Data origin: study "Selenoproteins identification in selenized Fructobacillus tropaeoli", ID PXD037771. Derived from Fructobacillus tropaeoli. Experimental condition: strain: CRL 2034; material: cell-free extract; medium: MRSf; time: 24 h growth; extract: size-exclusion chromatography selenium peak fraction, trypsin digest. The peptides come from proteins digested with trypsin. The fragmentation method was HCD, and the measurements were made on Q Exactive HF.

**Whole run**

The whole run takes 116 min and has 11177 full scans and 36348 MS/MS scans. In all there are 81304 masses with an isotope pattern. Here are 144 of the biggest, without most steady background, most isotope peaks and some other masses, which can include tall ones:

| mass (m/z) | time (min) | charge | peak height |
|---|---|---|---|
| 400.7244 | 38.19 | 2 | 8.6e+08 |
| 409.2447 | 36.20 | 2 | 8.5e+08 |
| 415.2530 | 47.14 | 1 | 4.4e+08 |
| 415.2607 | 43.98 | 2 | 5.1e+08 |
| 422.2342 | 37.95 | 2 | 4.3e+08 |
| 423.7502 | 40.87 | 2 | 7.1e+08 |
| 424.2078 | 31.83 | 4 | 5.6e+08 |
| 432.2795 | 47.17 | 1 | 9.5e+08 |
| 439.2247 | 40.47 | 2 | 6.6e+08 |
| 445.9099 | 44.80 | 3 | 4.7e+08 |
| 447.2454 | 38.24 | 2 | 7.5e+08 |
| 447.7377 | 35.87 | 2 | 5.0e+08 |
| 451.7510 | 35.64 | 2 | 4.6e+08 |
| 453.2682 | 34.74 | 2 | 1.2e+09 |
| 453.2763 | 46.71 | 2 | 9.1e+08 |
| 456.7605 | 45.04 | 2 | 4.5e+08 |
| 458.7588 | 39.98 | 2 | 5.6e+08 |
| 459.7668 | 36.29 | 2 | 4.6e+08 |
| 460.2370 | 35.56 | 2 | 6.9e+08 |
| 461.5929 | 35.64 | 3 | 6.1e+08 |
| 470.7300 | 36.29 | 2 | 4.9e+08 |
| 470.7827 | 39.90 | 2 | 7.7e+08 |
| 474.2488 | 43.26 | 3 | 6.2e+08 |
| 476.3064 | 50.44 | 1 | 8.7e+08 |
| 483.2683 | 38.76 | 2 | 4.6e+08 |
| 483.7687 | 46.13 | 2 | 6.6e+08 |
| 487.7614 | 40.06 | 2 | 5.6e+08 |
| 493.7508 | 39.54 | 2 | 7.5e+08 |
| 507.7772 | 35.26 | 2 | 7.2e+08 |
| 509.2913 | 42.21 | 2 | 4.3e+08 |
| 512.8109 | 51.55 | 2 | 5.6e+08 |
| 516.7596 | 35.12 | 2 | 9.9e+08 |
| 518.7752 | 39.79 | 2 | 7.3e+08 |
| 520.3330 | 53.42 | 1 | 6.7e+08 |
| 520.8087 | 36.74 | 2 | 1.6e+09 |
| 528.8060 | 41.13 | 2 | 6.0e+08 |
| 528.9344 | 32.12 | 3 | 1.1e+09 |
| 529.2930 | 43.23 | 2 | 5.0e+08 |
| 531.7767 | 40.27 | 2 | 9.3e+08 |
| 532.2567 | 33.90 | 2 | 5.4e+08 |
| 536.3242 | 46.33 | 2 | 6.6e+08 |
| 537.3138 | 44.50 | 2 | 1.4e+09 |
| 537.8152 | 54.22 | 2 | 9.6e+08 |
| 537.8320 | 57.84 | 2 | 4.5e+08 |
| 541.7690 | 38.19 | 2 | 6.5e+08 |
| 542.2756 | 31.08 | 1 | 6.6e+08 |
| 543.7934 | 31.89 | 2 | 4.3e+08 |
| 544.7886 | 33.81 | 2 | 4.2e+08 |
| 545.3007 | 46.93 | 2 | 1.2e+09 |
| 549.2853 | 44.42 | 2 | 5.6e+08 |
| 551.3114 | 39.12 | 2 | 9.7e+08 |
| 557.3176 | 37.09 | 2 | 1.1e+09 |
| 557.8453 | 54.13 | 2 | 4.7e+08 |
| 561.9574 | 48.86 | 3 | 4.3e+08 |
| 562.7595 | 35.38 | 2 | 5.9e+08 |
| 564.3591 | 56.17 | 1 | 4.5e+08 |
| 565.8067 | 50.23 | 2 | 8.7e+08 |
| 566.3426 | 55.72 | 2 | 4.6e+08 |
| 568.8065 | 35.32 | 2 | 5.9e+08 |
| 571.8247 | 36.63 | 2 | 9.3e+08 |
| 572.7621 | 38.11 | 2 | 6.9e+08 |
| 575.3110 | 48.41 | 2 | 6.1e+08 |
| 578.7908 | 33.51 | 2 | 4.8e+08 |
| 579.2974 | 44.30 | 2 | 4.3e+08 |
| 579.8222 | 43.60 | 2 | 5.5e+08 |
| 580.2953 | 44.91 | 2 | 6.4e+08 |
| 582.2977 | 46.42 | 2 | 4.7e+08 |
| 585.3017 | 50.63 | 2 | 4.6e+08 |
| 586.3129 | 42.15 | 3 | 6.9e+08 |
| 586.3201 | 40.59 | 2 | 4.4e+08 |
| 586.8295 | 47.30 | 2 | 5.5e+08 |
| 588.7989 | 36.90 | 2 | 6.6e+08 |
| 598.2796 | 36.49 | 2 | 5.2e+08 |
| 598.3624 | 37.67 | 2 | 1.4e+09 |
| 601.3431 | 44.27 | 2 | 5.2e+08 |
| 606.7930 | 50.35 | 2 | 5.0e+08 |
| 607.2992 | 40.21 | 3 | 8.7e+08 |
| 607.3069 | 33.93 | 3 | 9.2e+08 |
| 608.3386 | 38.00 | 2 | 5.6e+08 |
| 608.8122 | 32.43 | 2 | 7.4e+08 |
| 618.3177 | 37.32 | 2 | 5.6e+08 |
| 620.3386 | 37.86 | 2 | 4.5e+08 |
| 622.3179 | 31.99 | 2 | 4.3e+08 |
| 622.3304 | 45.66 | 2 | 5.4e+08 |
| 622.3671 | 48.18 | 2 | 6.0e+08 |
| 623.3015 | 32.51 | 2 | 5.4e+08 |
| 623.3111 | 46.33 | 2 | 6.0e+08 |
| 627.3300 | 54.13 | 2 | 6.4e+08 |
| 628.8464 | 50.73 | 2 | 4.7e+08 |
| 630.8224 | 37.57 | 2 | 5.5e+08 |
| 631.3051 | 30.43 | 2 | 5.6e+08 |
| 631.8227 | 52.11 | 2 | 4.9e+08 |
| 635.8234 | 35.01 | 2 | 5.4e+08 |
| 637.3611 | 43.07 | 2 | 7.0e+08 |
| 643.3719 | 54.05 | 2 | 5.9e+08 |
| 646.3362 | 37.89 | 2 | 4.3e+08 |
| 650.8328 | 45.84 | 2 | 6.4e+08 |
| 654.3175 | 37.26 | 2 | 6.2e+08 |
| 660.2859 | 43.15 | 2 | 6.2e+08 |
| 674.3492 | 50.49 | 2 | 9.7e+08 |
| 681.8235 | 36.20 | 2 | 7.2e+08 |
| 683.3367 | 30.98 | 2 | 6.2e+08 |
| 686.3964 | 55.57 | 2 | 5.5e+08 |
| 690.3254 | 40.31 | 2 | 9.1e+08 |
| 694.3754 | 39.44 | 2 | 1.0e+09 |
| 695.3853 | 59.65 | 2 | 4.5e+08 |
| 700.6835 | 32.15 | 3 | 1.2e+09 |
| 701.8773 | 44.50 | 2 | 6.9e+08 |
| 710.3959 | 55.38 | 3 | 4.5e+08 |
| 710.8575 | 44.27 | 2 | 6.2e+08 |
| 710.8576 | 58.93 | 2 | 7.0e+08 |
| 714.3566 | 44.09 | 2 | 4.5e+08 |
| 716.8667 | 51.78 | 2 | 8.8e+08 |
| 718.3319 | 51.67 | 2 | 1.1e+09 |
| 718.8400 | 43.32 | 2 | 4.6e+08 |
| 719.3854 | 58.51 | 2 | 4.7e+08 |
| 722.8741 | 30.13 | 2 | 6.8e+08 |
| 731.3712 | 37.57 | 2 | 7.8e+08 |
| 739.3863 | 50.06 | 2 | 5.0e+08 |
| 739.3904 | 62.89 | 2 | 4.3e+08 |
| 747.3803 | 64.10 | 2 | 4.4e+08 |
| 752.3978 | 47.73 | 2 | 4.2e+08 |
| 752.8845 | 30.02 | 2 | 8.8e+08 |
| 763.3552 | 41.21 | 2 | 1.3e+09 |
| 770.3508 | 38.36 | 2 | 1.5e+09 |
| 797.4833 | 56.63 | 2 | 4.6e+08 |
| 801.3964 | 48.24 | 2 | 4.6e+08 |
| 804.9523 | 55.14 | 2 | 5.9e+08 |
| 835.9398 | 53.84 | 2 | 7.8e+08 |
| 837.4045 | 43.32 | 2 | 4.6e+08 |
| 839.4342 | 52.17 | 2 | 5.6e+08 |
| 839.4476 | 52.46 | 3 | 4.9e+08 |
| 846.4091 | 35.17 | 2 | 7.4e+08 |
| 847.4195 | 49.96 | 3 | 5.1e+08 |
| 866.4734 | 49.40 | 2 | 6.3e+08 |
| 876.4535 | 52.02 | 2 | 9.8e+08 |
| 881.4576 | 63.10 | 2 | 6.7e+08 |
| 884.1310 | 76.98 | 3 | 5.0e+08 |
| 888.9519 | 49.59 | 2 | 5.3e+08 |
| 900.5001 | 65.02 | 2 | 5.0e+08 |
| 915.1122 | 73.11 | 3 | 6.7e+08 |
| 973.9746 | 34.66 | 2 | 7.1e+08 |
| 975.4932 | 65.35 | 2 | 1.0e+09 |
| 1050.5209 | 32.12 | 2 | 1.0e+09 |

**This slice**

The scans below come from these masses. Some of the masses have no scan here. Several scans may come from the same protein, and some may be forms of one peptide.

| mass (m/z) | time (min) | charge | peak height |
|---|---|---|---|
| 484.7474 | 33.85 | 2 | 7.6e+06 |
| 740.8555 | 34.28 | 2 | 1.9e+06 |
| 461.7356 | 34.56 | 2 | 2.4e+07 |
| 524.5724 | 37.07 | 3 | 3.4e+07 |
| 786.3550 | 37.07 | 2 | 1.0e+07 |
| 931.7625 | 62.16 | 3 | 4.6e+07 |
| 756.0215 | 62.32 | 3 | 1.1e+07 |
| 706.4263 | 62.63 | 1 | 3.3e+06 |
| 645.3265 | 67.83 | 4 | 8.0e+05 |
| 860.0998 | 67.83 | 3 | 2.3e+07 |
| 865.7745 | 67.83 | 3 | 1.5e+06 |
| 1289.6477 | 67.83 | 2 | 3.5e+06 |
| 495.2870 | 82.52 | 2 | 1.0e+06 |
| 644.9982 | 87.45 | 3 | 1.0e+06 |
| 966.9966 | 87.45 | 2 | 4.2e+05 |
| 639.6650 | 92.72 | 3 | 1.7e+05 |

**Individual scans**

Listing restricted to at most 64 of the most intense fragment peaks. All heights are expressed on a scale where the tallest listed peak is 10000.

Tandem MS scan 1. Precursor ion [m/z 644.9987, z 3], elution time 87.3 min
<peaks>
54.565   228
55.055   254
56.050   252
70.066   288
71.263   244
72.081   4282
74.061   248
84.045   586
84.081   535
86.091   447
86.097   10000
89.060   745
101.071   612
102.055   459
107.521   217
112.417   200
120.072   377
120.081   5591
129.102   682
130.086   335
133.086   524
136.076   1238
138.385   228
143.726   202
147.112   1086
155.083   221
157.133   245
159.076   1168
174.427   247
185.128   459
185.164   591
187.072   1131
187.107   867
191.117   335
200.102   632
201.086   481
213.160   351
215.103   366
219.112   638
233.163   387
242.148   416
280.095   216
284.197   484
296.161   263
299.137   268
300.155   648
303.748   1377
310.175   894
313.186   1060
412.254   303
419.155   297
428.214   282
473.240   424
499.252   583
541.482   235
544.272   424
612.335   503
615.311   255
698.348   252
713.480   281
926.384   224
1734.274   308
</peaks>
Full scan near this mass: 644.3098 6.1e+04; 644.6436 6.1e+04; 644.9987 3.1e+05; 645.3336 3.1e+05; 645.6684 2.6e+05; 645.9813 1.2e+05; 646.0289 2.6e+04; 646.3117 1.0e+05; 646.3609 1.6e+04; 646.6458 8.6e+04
First choice: DAIQALVLFAEM(+15.99)AAYYK
Confidence in the match: very strong
Alternative assignments: none close
Source protein: phosphoglucomutase (alpha-D-glucose-1,6-bisphosphate-dependent) (R53137_KAKDMLNK_00391, A0ABM9MQI1)
Peak annotations: 72.081 imm V | 74.061 y1++ | 84.045 imm E-H2O | 84.081 imm K-NH3 | 86.097 imm L/I | 101.071 imm Q | 102.055 imm E | 120.081 imm F | 129.102 y1-H2O | 130.086 y1-NH3 | 136.076 imm Y | 147.112 y1 | 157.133 int AI-CO | 159.076 a2 | 185.128 int AI | 185.164 int LV-CO | 187.072 b2 | 191.117 int FA-CO | 200.102 int QA | 201.086 int AE | 213.160 int LV | 219.112 int FA | 242.148 int IQ | 284.197 int ALV | 300.155 b3 | 310.175 y2 | 313.186 int AIQ | 412.254 int QALV | 428.214 b4 | 473.240 y3 | 499.252 b5 | 544.272 y4 | 612.335 b6 | 615.311 y5 | 698.348 y6-CH4SO

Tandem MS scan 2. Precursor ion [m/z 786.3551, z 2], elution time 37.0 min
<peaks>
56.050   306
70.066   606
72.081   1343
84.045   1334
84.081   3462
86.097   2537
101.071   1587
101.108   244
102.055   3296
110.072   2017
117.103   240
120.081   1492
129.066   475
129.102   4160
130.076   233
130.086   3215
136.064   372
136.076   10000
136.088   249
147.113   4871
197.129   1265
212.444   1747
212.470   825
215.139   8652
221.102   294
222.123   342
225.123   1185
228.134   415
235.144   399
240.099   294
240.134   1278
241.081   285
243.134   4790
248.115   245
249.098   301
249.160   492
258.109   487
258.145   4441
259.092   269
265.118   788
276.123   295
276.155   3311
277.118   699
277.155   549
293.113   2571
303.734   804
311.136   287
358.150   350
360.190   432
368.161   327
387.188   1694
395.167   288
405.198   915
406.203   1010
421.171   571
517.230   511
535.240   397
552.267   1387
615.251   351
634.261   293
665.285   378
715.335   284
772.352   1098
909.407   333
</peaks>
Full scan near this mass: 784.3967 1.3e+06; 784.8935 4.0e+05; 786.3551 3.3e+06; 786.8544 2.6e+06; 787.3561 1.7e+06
First choice: ELYEQHGYFEEK
Confidence in the match: very strong
Alternative assignments: none close
Source protein: phosphoglucomutase (alpha-D-glucose-1,6-bisphosphate-dependent) (R53137_KAKDMLNK_00391, A0ABM9MQI1)
Peak annotations: 84.045 imm E-H2O | 84.081 imm K-NH3 | 86.097 imm L/I | 101.071 imm Q | 101.108 imm K | 102.055 a1 | 110.072 imm H | 120.081 imm F | 129.102 y1-H2O | 130.086 y1-NH3 | 136.076 imm Y | 147.113 y1 | 215.139 a2 | 225.123 b2-H2O | 240.099 int EQ-H2O | 241.081 int EE-H2O | 243.134 b2 | 249.160 int LY-CO | 258.109 int EQ | 258.145 y2-H2O | 259.092 int EE | 265.118 int YE-CO | 276.155 y2 | 277.118 int FE | 277.155 int LY | 293.113 int YE | 358.150 int HGY | 368.161 int GYF | 387.188 y3-H2O | 395.167 int EQH | 405.198 y3 | 421.171 int YEQ | 517.230 b4-H2O | 535.240 b4 | 552.267 y4 | 665.285 y10++ | 715.335 y5 | 772.352 y6 | 909.407 y7

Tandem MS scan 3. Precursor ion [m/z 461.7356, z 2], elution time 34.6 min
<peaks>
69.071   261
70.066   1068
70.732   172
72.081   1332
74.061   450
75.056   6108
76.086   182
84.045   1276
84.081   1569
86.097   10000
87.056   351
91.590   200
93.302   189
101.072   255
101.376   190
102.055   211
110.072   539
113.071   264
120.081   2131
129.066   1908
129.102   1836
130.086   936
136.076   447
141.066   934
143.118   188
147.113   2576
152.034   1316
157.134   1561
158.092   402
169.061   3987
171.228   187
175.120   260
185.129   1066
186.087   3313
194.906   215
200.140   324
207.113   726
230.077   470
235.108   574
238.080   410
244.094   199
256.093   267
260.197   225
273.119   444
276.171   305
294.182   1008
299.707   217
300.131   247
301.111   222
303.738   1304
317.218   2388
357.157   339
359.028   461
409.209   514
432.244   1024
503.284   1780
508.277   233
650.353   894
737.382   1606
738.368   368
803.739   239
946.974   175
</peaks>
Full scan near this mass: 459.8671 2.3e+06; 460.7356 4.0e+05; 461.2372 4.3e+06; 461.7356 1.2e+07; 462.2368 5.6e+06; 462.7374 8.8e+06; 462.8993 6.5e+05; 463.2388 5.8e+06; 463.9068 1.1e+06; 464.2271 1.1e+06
First choice: GQSFADGLK
Confidence in the match: very strong
Alternative assignments: none close
Source protein: phosphoglucomutase (alpha-D-glucose-1,6-bisphosphate-dependent) (R53137_KAKDMLNK_00391, A0ABM9MQI1)
Peak annotations: 84.045 imm Q-NH3 | 84.081 imm K-NH3 | 86.097 imm L/I | 101.072 imm Q | 120.081 imm F | 129.102 y1-H2O | 130.086 y1-NH3 | 147.113 y1 | 158.092 a2 | 169.061 b2-NH3 | 186.087 b2 | 207.113 int SF-CO | 235.108 int SF | 244.094 int ADG | 256.093 b3-NH3 | 260.197 y2 | 273.119 b3 | 317.218 y3 | 432.244 y4 | 503.284 y5 | 650.353 y6 | 737.382 y7

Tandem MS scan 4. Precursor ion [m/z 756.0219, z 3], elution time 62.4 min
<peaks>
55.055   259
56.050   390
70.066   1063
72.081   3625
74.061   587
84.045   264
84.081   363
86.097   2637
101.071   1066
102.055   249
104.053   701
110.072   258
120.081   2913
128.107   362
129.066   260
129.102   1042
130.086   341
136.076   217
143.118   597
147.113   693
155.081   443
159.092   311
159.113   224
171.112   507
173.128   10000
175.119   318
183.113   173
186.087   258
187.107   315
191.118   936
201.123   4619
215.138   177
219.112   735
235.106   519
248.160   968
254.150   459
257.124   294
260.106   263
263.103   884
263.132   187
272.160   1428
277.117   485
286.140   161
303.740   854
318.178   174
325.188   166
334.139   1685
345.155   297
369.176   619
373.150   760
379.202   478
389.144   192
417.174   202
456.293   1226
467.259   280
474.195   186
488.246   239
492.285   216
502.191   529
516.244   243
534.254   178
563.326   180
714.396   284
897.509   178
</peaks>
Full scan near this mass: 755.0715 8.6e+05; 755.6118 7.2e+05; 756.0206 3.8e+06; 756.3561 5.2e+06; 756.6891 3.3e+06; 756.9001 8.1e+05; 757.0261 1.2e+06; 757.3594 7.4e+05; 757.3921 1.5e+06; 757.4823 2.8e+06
First choice: TVAFDFPGVN(+0.98)GHEEMAALMTK
Confidence in the match: moderate
Alternative assignments: none close
Source protein: phosphoglucomutase (alpha-D-glucose-1,6-bisphosphate-dependent) (R53137_KAKDMLNK_00391, A0ABM9MQI1), if the peptide is right
Peak annotations: 70.066 imm P | 72.081 imm V | 74.061 y1++ | 84.045 imm E-H2O | 84.081 imm K-NH3 | 86.097 imm L/I | 102.055 imm E | 104.053 imm M | 110.072 imm H | 120.081 imm F | 129.102 y1-H2O | 130.086 y1-NH3 | 143.118 int VA-CO | 147.113 y1 | 155.081 int PG | 171.112 int VA | 173.128 a2 | 183.113 b2-H2O | 191.118 int AF-CO | 201.123 b2 | 219.112 int AF | 235.106 int FD-CO | 248.160 y2 | 254.150 b3-H2O | 263.103 int FD | 272.160 b3 | 334.139 int AFD | 369.176 int PGVN(+0.98) | 379.202 y3 | 417.174 int DFPG | 492.285 y4 | 516.244 b5-H2O | 534.254 b5 | 563.326 y5

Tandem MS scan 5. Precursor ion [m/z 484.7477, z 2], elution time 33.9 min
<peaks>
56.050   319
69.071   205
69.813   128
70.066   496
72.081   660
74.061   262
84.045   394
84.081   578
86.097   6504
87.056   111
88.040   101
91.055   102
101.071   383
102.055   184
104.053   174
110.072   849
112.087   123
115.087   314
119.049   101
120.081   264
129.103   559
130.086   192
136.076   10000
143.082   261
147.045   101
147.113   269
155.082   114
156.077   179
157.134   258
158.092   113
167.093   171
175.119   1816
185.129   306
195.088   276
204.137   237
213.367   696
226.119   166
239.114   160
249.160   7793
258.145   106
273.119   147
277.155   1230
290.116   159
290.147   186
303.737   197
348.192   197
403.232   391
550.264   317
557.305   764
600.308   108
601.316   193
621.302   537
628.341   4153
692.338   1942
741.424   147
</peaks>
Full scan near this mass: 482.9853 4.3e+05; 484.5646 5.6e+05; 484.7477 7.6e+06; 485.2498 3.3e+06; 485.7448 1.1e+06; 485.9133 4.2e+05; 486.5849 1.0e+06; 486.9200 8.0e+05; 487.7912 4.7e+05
First choice: YIAAM(+15.99)IDR
Confidence in the match: very strong
Alternative assignments: none close
Source protein: phosphoglucomutase (alpha-D-glucose-1,6-bisphosphate-dependent) (R53137_KAKDMLNK_00391, A0ABM9MQI1)
Peak annotations: 86.097 imm L/I | 88.040 imm D | 104.053 imm M | 112.087 imm R-NH3 | 115.087 int AA-CO | 136.076 imm Y | 143.082 int AA | 157.134 int IA-CO | 158.092 y1-NH3 | 175.119 y1 | 185.129 int IA | 249.160 a2 | 273.119 y2-NH3 | 277.155 b2 | 290.116 int AAM(+15.99) | 290.147 y2 | 348.192 b3 | 403.232 y3 | 550.264 y4 | 557.305 y5-CH4SO | 621.302 y5 | 628.341 y6-CH4SO | 692.338 y6 | 741.424 y7-CH4SO

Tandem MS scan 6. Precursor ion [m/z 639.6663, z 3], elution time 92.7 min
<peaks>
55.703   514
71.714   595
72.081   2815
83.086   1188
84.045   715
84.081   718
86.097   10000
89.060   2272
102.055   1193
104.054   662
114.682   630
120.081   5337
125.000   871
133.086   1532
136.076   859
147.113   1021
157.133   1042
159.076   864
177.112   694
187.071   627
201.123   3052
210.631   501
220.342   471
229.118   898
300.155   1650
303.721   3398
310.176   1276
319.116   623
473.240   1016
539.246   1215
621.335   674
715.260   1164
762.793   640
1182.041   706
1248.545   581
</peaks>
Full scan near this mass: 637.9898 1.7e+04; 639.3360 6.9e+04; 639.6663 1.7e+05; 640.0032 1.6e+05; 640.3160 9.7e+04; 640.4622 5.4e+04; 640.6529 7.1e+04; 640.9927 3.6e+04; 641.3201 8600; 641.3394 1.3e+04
Against scan 1, the neutral mass is about 16.00 Da lighter. Recurring here: scan 1's b2, b3, y1, y2 and y3.
First choice: DAIQALVLFAEMAAYYK
Confidence in the match: strong
Alternative assignments: none close
Source protein: phosphoglucomutase (alpha-D-glucose-1,6-bisphosphate-dependent) (R53137_KAKDMLNK_00391, A0ABM9MQI1)
Peak annotations: 72.081 imm V | 84.045 imm E-H2O | 84.081 imm K-NH3 | 86.097 imm L/I | 102.055 imm E | 104.054 imm M | 120.081 imm F | 136.076 imm Y | 147.113 y1 | 159.076 a2 | 187.071 b2 | 300.155 b3 | 310.176 y2 | 473.240 y3

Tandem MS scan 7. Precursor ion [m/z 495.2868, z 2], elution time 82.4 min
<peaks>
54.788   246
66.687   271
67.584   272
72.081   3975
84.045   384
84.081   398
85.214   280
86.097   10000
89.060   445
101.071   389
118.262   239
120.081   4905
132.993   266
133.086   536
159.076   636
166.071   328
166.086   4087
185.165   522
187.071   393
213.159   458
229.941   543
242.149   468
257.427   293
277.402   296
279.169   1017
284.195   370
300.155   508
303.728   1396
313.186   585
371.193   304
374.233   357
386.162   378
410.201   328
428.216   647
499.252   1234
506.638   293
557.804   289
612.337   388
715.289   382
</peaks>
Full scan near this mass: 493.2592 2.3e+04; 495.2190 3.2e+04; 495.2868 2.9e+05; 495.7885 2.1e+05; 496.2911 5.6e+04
Relative to scan 1, the neutral mass is about 943.42 Da lighter. Shared peaks include scan 1's b2, b3, b4, b5 and b6.
First choice: DAIQALVLF
Confidence in the match: very strong
Alternative assignments: none close
Source protein: phosphoglucomutase (alpha-D-glucose-1,6-bisphosphate-dependent) (R53137_KAKDMLNK_00391, A0ABM9MQI1)
Peak annotations: 72.081 imm V | 84.045 imm Q-NH3 | 86.097 imm L/I | 101.071 imm Q | 120.081 imm F | 159.076 a2 | 166.086 y1 | 185.165 int LV-CO | 187.071 b2 | 213.159 int LV | 242.149 int IQ | 279.169 y2 | 284.195 int ALV | 300.155 b3 | 313.186 int AIQ | 410.201 b4-H2O | 428.216 b4 | 499.252 b5 | 612.337 b6

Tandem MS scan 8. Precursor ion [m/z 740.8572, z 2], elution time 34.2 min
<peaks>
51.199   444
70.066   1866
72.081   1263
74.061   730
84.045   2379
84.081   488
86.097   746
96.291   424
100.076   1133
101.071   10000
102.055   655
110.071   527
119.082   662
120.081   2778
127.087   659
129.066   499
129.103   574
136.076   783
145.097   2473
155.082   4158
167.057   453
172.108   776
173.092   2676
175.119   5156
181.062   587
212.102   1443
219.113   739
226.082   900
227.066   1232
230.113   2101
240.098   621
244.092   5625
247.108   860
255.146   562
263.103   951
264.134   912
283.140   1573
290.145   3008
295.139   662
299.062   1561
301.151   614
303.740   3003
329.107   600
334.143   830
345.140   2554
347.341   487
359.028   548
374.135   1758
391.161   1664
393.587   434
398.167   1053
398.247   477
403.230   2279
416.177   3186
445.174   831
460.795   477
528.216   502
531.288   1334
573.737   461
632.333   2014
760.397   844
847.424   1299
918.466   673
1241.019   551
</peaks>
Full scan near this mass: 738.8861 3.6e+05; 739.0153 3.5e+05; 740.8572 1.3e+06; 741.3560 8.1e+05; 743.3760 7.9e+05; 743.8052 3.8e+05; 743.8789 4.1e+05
First choice: ATQDFASQTQIDR
Confidence in the match: very strong
Alternative assignments: none close
Source protein: phosphoglucomutase (alpha-D-glucose-1,6-bisphosphate-dependent) (R53137_KAKDMLNK_00391, A0ABM9MQI1)
Peak annotations: 74.061 imm T | 84.045 imm Q-NH3 | 86.097 imm L/I | 101.071 imm Q | 120.081 imm F | 145.097 a2 | 155.082 b2-H2O | 173.092 b2 | 175.119 y1 | 283.140 b3-H2O | 290.145 y2 | 301.151 b3 | 345.140 int TQD | 391.161 int QDF | 398.167 b4-H2O | 403.230 y3 | 416.177 b4 | 531.288 y4 | 632.333 y5 | 760.397 y6 | 847.424 y7 | 918.466 y8

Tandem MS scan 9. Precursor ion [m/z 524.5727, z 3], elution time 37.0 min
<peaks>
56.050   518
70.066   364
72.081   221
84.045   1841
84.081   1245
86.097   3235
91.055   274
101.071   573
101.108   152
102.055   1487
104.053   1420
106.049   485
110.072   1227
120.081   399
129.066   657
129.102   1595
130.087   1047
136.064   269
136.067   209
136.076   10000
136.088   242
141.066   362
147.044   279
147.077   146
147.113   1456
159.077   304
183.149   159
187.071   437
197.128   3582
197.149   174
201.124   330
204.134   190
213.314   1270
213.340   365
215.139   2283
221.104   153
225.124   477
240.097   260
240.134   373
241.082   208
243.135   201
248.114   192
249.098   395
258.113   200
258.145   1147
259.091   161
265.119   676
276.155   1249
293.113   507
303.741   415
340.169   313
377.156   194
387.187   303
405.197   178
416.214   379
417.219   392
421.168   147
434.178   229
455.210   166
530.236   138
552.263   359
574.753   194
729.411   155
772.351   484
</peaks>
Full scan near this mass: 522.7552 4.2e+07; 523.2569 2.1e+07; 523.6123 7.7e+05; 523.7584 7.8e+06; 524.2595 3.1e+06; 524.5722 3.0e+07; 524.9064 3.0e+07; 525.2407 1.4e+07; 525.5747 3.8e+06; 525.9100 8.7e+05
Same neutral mass as scan 2, in a different charge state and at about the same time. Shared peaks include that scan's b2, y1, y2, y3, y4 and y6.
First choice: ELYEQHGYFEEK
Confidence in the match: very strong
Alternative assignments: none close
Source protein: phosphoglucomutase (alpha-D-glucose-1,6-bisphosphate-dependent) (R53137_KAKDMLNK_00391, A0ABM9MQI1)
Peak annotations: 84.045 imm E-H2O | 84.081 imm K-NH3 | 86.097 imm L/I | 101.071 imm Q | 101.108 imm K | 102.055 a1 | 110.072 imm H | 120.081 imm F | 129.102 y1-H2O | 130.087 y1-NH3 | 136.076 imm Y | 147.113 y1 | 215.139 a2 | 225.124 b2-H2O | 241.082 int EE-H2O | 243.135 b2 | 258.145 y2-H2O | 259.091 int EE | 265.119 int YE-CO | 276.155 y2 | 293.113 int YE | 387.187 y3-H2O | 405.197 y3 | 455.210 y7++ | 552.263 y4 | 574.753 y9-H2O++ | 772.351 y6

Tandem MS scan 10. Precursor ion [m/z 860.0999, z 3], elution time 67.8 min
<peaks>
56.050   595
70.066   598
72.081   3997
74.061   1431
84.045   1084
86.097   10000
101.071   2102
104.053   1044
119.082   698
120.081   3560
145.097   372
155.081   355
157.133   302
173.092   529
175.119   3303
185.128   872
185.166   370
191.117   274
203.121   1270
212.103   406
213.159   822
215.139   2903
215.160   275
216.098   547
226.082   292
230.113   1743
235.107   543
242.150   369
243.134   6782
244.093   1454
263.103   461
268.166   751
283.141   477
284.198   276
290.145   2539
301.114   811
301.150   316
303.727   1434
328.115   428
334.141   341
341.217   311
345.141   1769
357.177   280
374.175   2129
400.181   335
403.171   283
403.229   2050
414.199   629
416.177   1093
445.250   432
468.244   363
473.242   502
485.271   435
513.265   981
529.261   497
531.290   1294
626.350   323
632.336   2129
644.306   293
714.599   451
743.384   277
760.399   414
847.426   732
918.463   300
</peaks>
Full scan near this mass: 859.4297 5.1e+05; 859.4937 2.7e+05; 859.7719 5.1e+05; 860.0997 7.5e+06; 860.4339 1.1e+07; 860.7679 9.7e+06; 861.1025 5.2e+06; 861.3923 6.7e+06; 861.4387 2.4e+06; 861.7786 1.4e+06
Relative to scan 8, the neutral mass is about 1097.58 Da heavier. Recurring here: scan 8's y1, y2, y3, y4, y5, y6, y7 and y8.
First choice: LEMVGDQLVLATQDFASQTQIDR
Confidence in the match: very strong
Alternative assignments: none close
Source protein: phosphoglucomutase (alpha-D-glucose-1,6-bisphosphate-dependent) (R53137_KAKDMLNK_00391, A0ABM9MQI1)
Peak annotations: 72.081 imm V | 74.061 imm T | 84.045 imm E-H2O | 86.097 imm L/I | 101.071 imm Q | 104.053 imm M | 120.081 imm F | 145.097 int AT-CO | 155.081 int AT-H2O | 157.133 int LA-CO | 173.092 int AT | 175.119 y1 | 185.128 int LA | 185.166 int LV-CO | 212.103 int TQ-H2O | 213.159 int LV | 215.139 a2 | 216.098 int SQ | 230.113 int TQ | 235.107 int DF-CO | 242.150 int QL | 243.134 b2 | 244.093 int DQ | 263.103 int DF | 283.141 int ATQ-H2O | 284.198 int VLA | 290.145 y2 | 301.114 int GDQ | 301.150 int ATQ | 334.141 int DFA | 341.217 int QLV | 345.141 int TQD | 357.177 int DQL | 374.175 b3 | 400.181 int VGDQ | 403.229 y3 | 414.199 int GDQL | 416.177 int ATQD | 445.250 a4 | 473.242 b4 | 531.290 y4 | 632.336 y5 | 760.399 y6 | 847.426 y7 | 918.463 y8

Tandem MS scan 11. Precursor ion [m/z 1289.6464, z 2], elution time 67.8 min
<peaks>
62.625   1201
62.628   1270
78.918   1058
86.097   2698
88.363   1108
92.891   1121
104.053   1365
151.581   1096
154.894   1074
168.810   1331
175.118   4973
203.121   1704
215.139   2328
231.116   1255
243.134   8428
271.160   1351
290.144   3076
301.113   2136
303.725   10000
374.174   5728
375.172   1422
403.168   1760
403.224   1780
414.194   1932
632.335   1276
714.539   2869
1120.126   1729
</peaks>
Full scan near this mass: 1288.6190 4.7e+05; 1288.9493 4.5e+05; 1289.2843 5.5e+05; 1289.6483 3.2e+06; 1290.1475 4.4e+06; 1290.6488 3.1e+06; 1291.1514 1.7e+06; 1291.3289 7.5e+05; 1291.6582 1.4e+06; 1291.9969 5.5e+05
The same neutral mass as scan 10, in a different charge state and at about the same time. Recurring here: that scan's b2, b3, y1, y2, y3 and y5.
First choice: LEMVGDQLVLATQDFASQTQIDR
Confidence in the match: strong
Alternative assignments: none close
Source protein: phosphoglucomutase (alpha-D-glucose-1,6-bisphosphate-dependent) (R53137_KAKDMLNK_00391, A0ABM9MQI1)
Peak annotations: 86.097 imm L/I | 104.053 imm M | 175.118 y1 | 203.121 int MV-CO | 215.139 a2 | 231.116 int MV | 243.134 b2 | 290.144 y2 | 301.113 int GDQ | 374.174 b3 | 403.224 y3 | 414.194 int GDQL | 632.335 y5

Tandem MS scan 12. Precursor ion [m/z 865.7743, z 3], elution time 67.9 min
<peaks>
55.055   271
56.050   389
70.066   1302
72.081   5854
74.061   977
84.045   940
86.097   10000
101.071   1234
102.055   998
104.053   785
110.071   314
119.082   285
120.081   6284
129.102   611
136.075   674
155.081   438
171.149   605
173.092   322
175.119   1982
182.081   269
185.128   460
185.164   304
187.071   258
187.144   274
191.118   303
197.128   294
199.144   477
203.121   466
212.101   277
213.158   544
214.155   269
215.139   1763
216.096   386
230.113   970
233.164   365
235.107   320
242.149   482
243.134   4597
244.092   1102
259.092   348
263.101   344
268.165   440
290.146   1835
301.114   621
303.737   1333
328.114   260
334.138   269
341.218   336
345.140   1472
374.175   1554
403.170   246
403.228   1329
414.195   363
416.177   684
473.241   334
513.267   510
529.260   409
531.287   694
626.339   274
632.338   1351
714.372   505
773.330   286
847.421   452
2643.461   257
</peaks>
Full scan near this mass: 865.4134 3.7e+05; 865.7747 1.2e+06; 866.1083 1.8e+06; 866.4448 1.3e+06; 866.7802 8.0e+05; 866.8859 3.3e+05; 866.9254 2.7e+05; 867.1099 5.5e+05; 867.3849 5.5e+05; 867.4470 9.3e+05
First choice: LEM(+15.99)VGDQLVLATQDFASQTQIDR isolated at M+1
Confidence in the match: weak
Alternative assignments: none close
Source protein: phosphoglucomutase (alpha-D-glucose-1,6-bisphosphate-dependent) (R53137_KAKDMLNK_00391, A0ABM9MQI1), if the peptide is right
Peak annotations: 72.081 imm V | 74.061 imm T | 84.045 imm E-H2O | 86.097 imm L/I | 101.071 imm Q | 102.055 imm E | 104.053 imm M | 120.081 imm F | 155.081 int AT-H2O | 173.092 int AT | 175.119 y1 | 185.128 int LA | 185.164 int LV-CO | 212.101 int TQ-H2O | 213.158 int LV | 214.155 int QL-CO | 215.139 a2 | 216.096 int SQ | 230.113 int TQ | 235.107 int DF-CO | 242.149 int QL | 243.134 b2 | 244.092 int DQ | 263.101 int DF | 290.146 y2 | 301.114 int GDQ | 334.138 int DFA | 341.218 int QLV | 345.140 int TQD | 403.228 y3 | 414.195 int GDQL | 416.177 int ATQD | 531.287 y4 | 632.338 y5 | 847.421 y7

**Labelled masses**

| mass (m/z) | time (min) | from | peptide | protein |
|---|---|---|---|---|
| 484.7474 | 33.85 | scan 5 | YIAAM(+15.99)IDR | phosphoglucomutase (alpha-D-glucose-1,6-bisphosphate-dependent) (A0ABM9MQI1) |
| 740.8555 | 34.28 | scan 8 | ATQDFASQTQIDR | phosphoglucomutase (alpha-D-glucose-1,6-bisphosphate-dependent) (A0ABM9MQI1) |
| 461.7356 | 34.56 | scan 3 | GQSFADGLK | phosphoglucomutase (alpha-D-glucose-1,6-bisphosphate-dependent) (A0ABM9MQI1) |
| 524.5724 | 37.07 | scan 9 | ELYEQHGYFEEK | phosphoglucomutase (alpha-D-glucose-1,6-bisphosphate-dependent) (A0ABM9MQI1) |
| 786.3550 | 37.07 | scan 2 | ELYEQHGYFEEK | phosphoglucomutase (alpha-D-glucose-1,6-bisphosphate-dependent) (A0ABM9MQI1) |
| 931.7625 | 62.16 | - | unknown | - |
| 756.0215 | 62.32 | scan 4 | TVAFDFPGVN(+0.98)GHEEMAALMTK (uncertain) | phosphoglucomutase (alpha-D-glucose-1,6-bisphosphate-dependent) (A0ABM9MQI1), if the peptide is right |
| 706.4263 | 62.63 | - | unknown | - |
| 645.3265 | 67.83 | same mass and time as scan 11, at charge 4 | LEMVGDQLVLATQDFASQTQIDR | phosphoglucomutase (alpha-D-glucose-1,6-bisphosphate-dependent) (A0ABM9MQI1) |
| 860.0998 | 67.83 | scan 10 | LEMVGDQLVLATQDFASQTQIDR | phosphoglucomutase (alpha-D-glucose-1,6-bisphosphate-dependent) (A0ABM9MQI1) |
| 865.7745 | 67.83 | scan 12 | LEM(+15.99)VGDQLVLATQDFASQTQIDR isolated at M+1 (only a guess) | phosphoglucomutase (alpha-D-glucose-1,6-bisphosphate-dependent) (A0ABM9MQI1), if the peptide is right |
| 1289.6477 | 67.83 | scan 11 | LEMVGDQLVLATQDFASQTQIDR | phosphoglucomutase (alpha-D-glucose-1,6-bisphosphate-dependent) (A0ABM9MQI1) |
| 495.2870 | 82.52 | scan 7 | DAIQALVLF | phosphoglucomutase (alpha-D-glucose-1,6-bisphosphate-dependent) (A0ABM9MQI1) |
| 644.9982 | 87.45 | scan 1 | DAIQALVLFAEM(+15.99)AAYYK | phosphoglucomutase (alpha-D-glucose-1,6-bisphosphate-dependent) (A0ABM9MQI1) |
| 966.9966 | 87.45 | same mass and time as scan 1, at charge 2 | DAIQALVLFAEM(+15.99)AAYYK | phosphoglucomutase (alpha-D-glucose-1,6-bisphosphate-dependent) (A0ABM9MQI1) |
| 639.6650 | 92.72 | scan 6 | DAIQALVLFAEMAAYYK | phosphoglucomutase (alpha-D-glucose-1,6-bisphosphate-dependent) (A0ABM9MQI1) |

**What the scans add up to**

- Scans 1, 2, 3, 5, 6, 7, 8, 9, 10 and 11: 7 peptides of phosphoglucomutase (alpha-D-glucose-1,6-bisphosphate-dependent) (R53137_KAKDMLNK_00391, A0ABM9MQI1). These scans cover residues 376-383, 412-428, 431-451 and 478-500 of its 567 residues. Scans 4 and 12 may belong here too.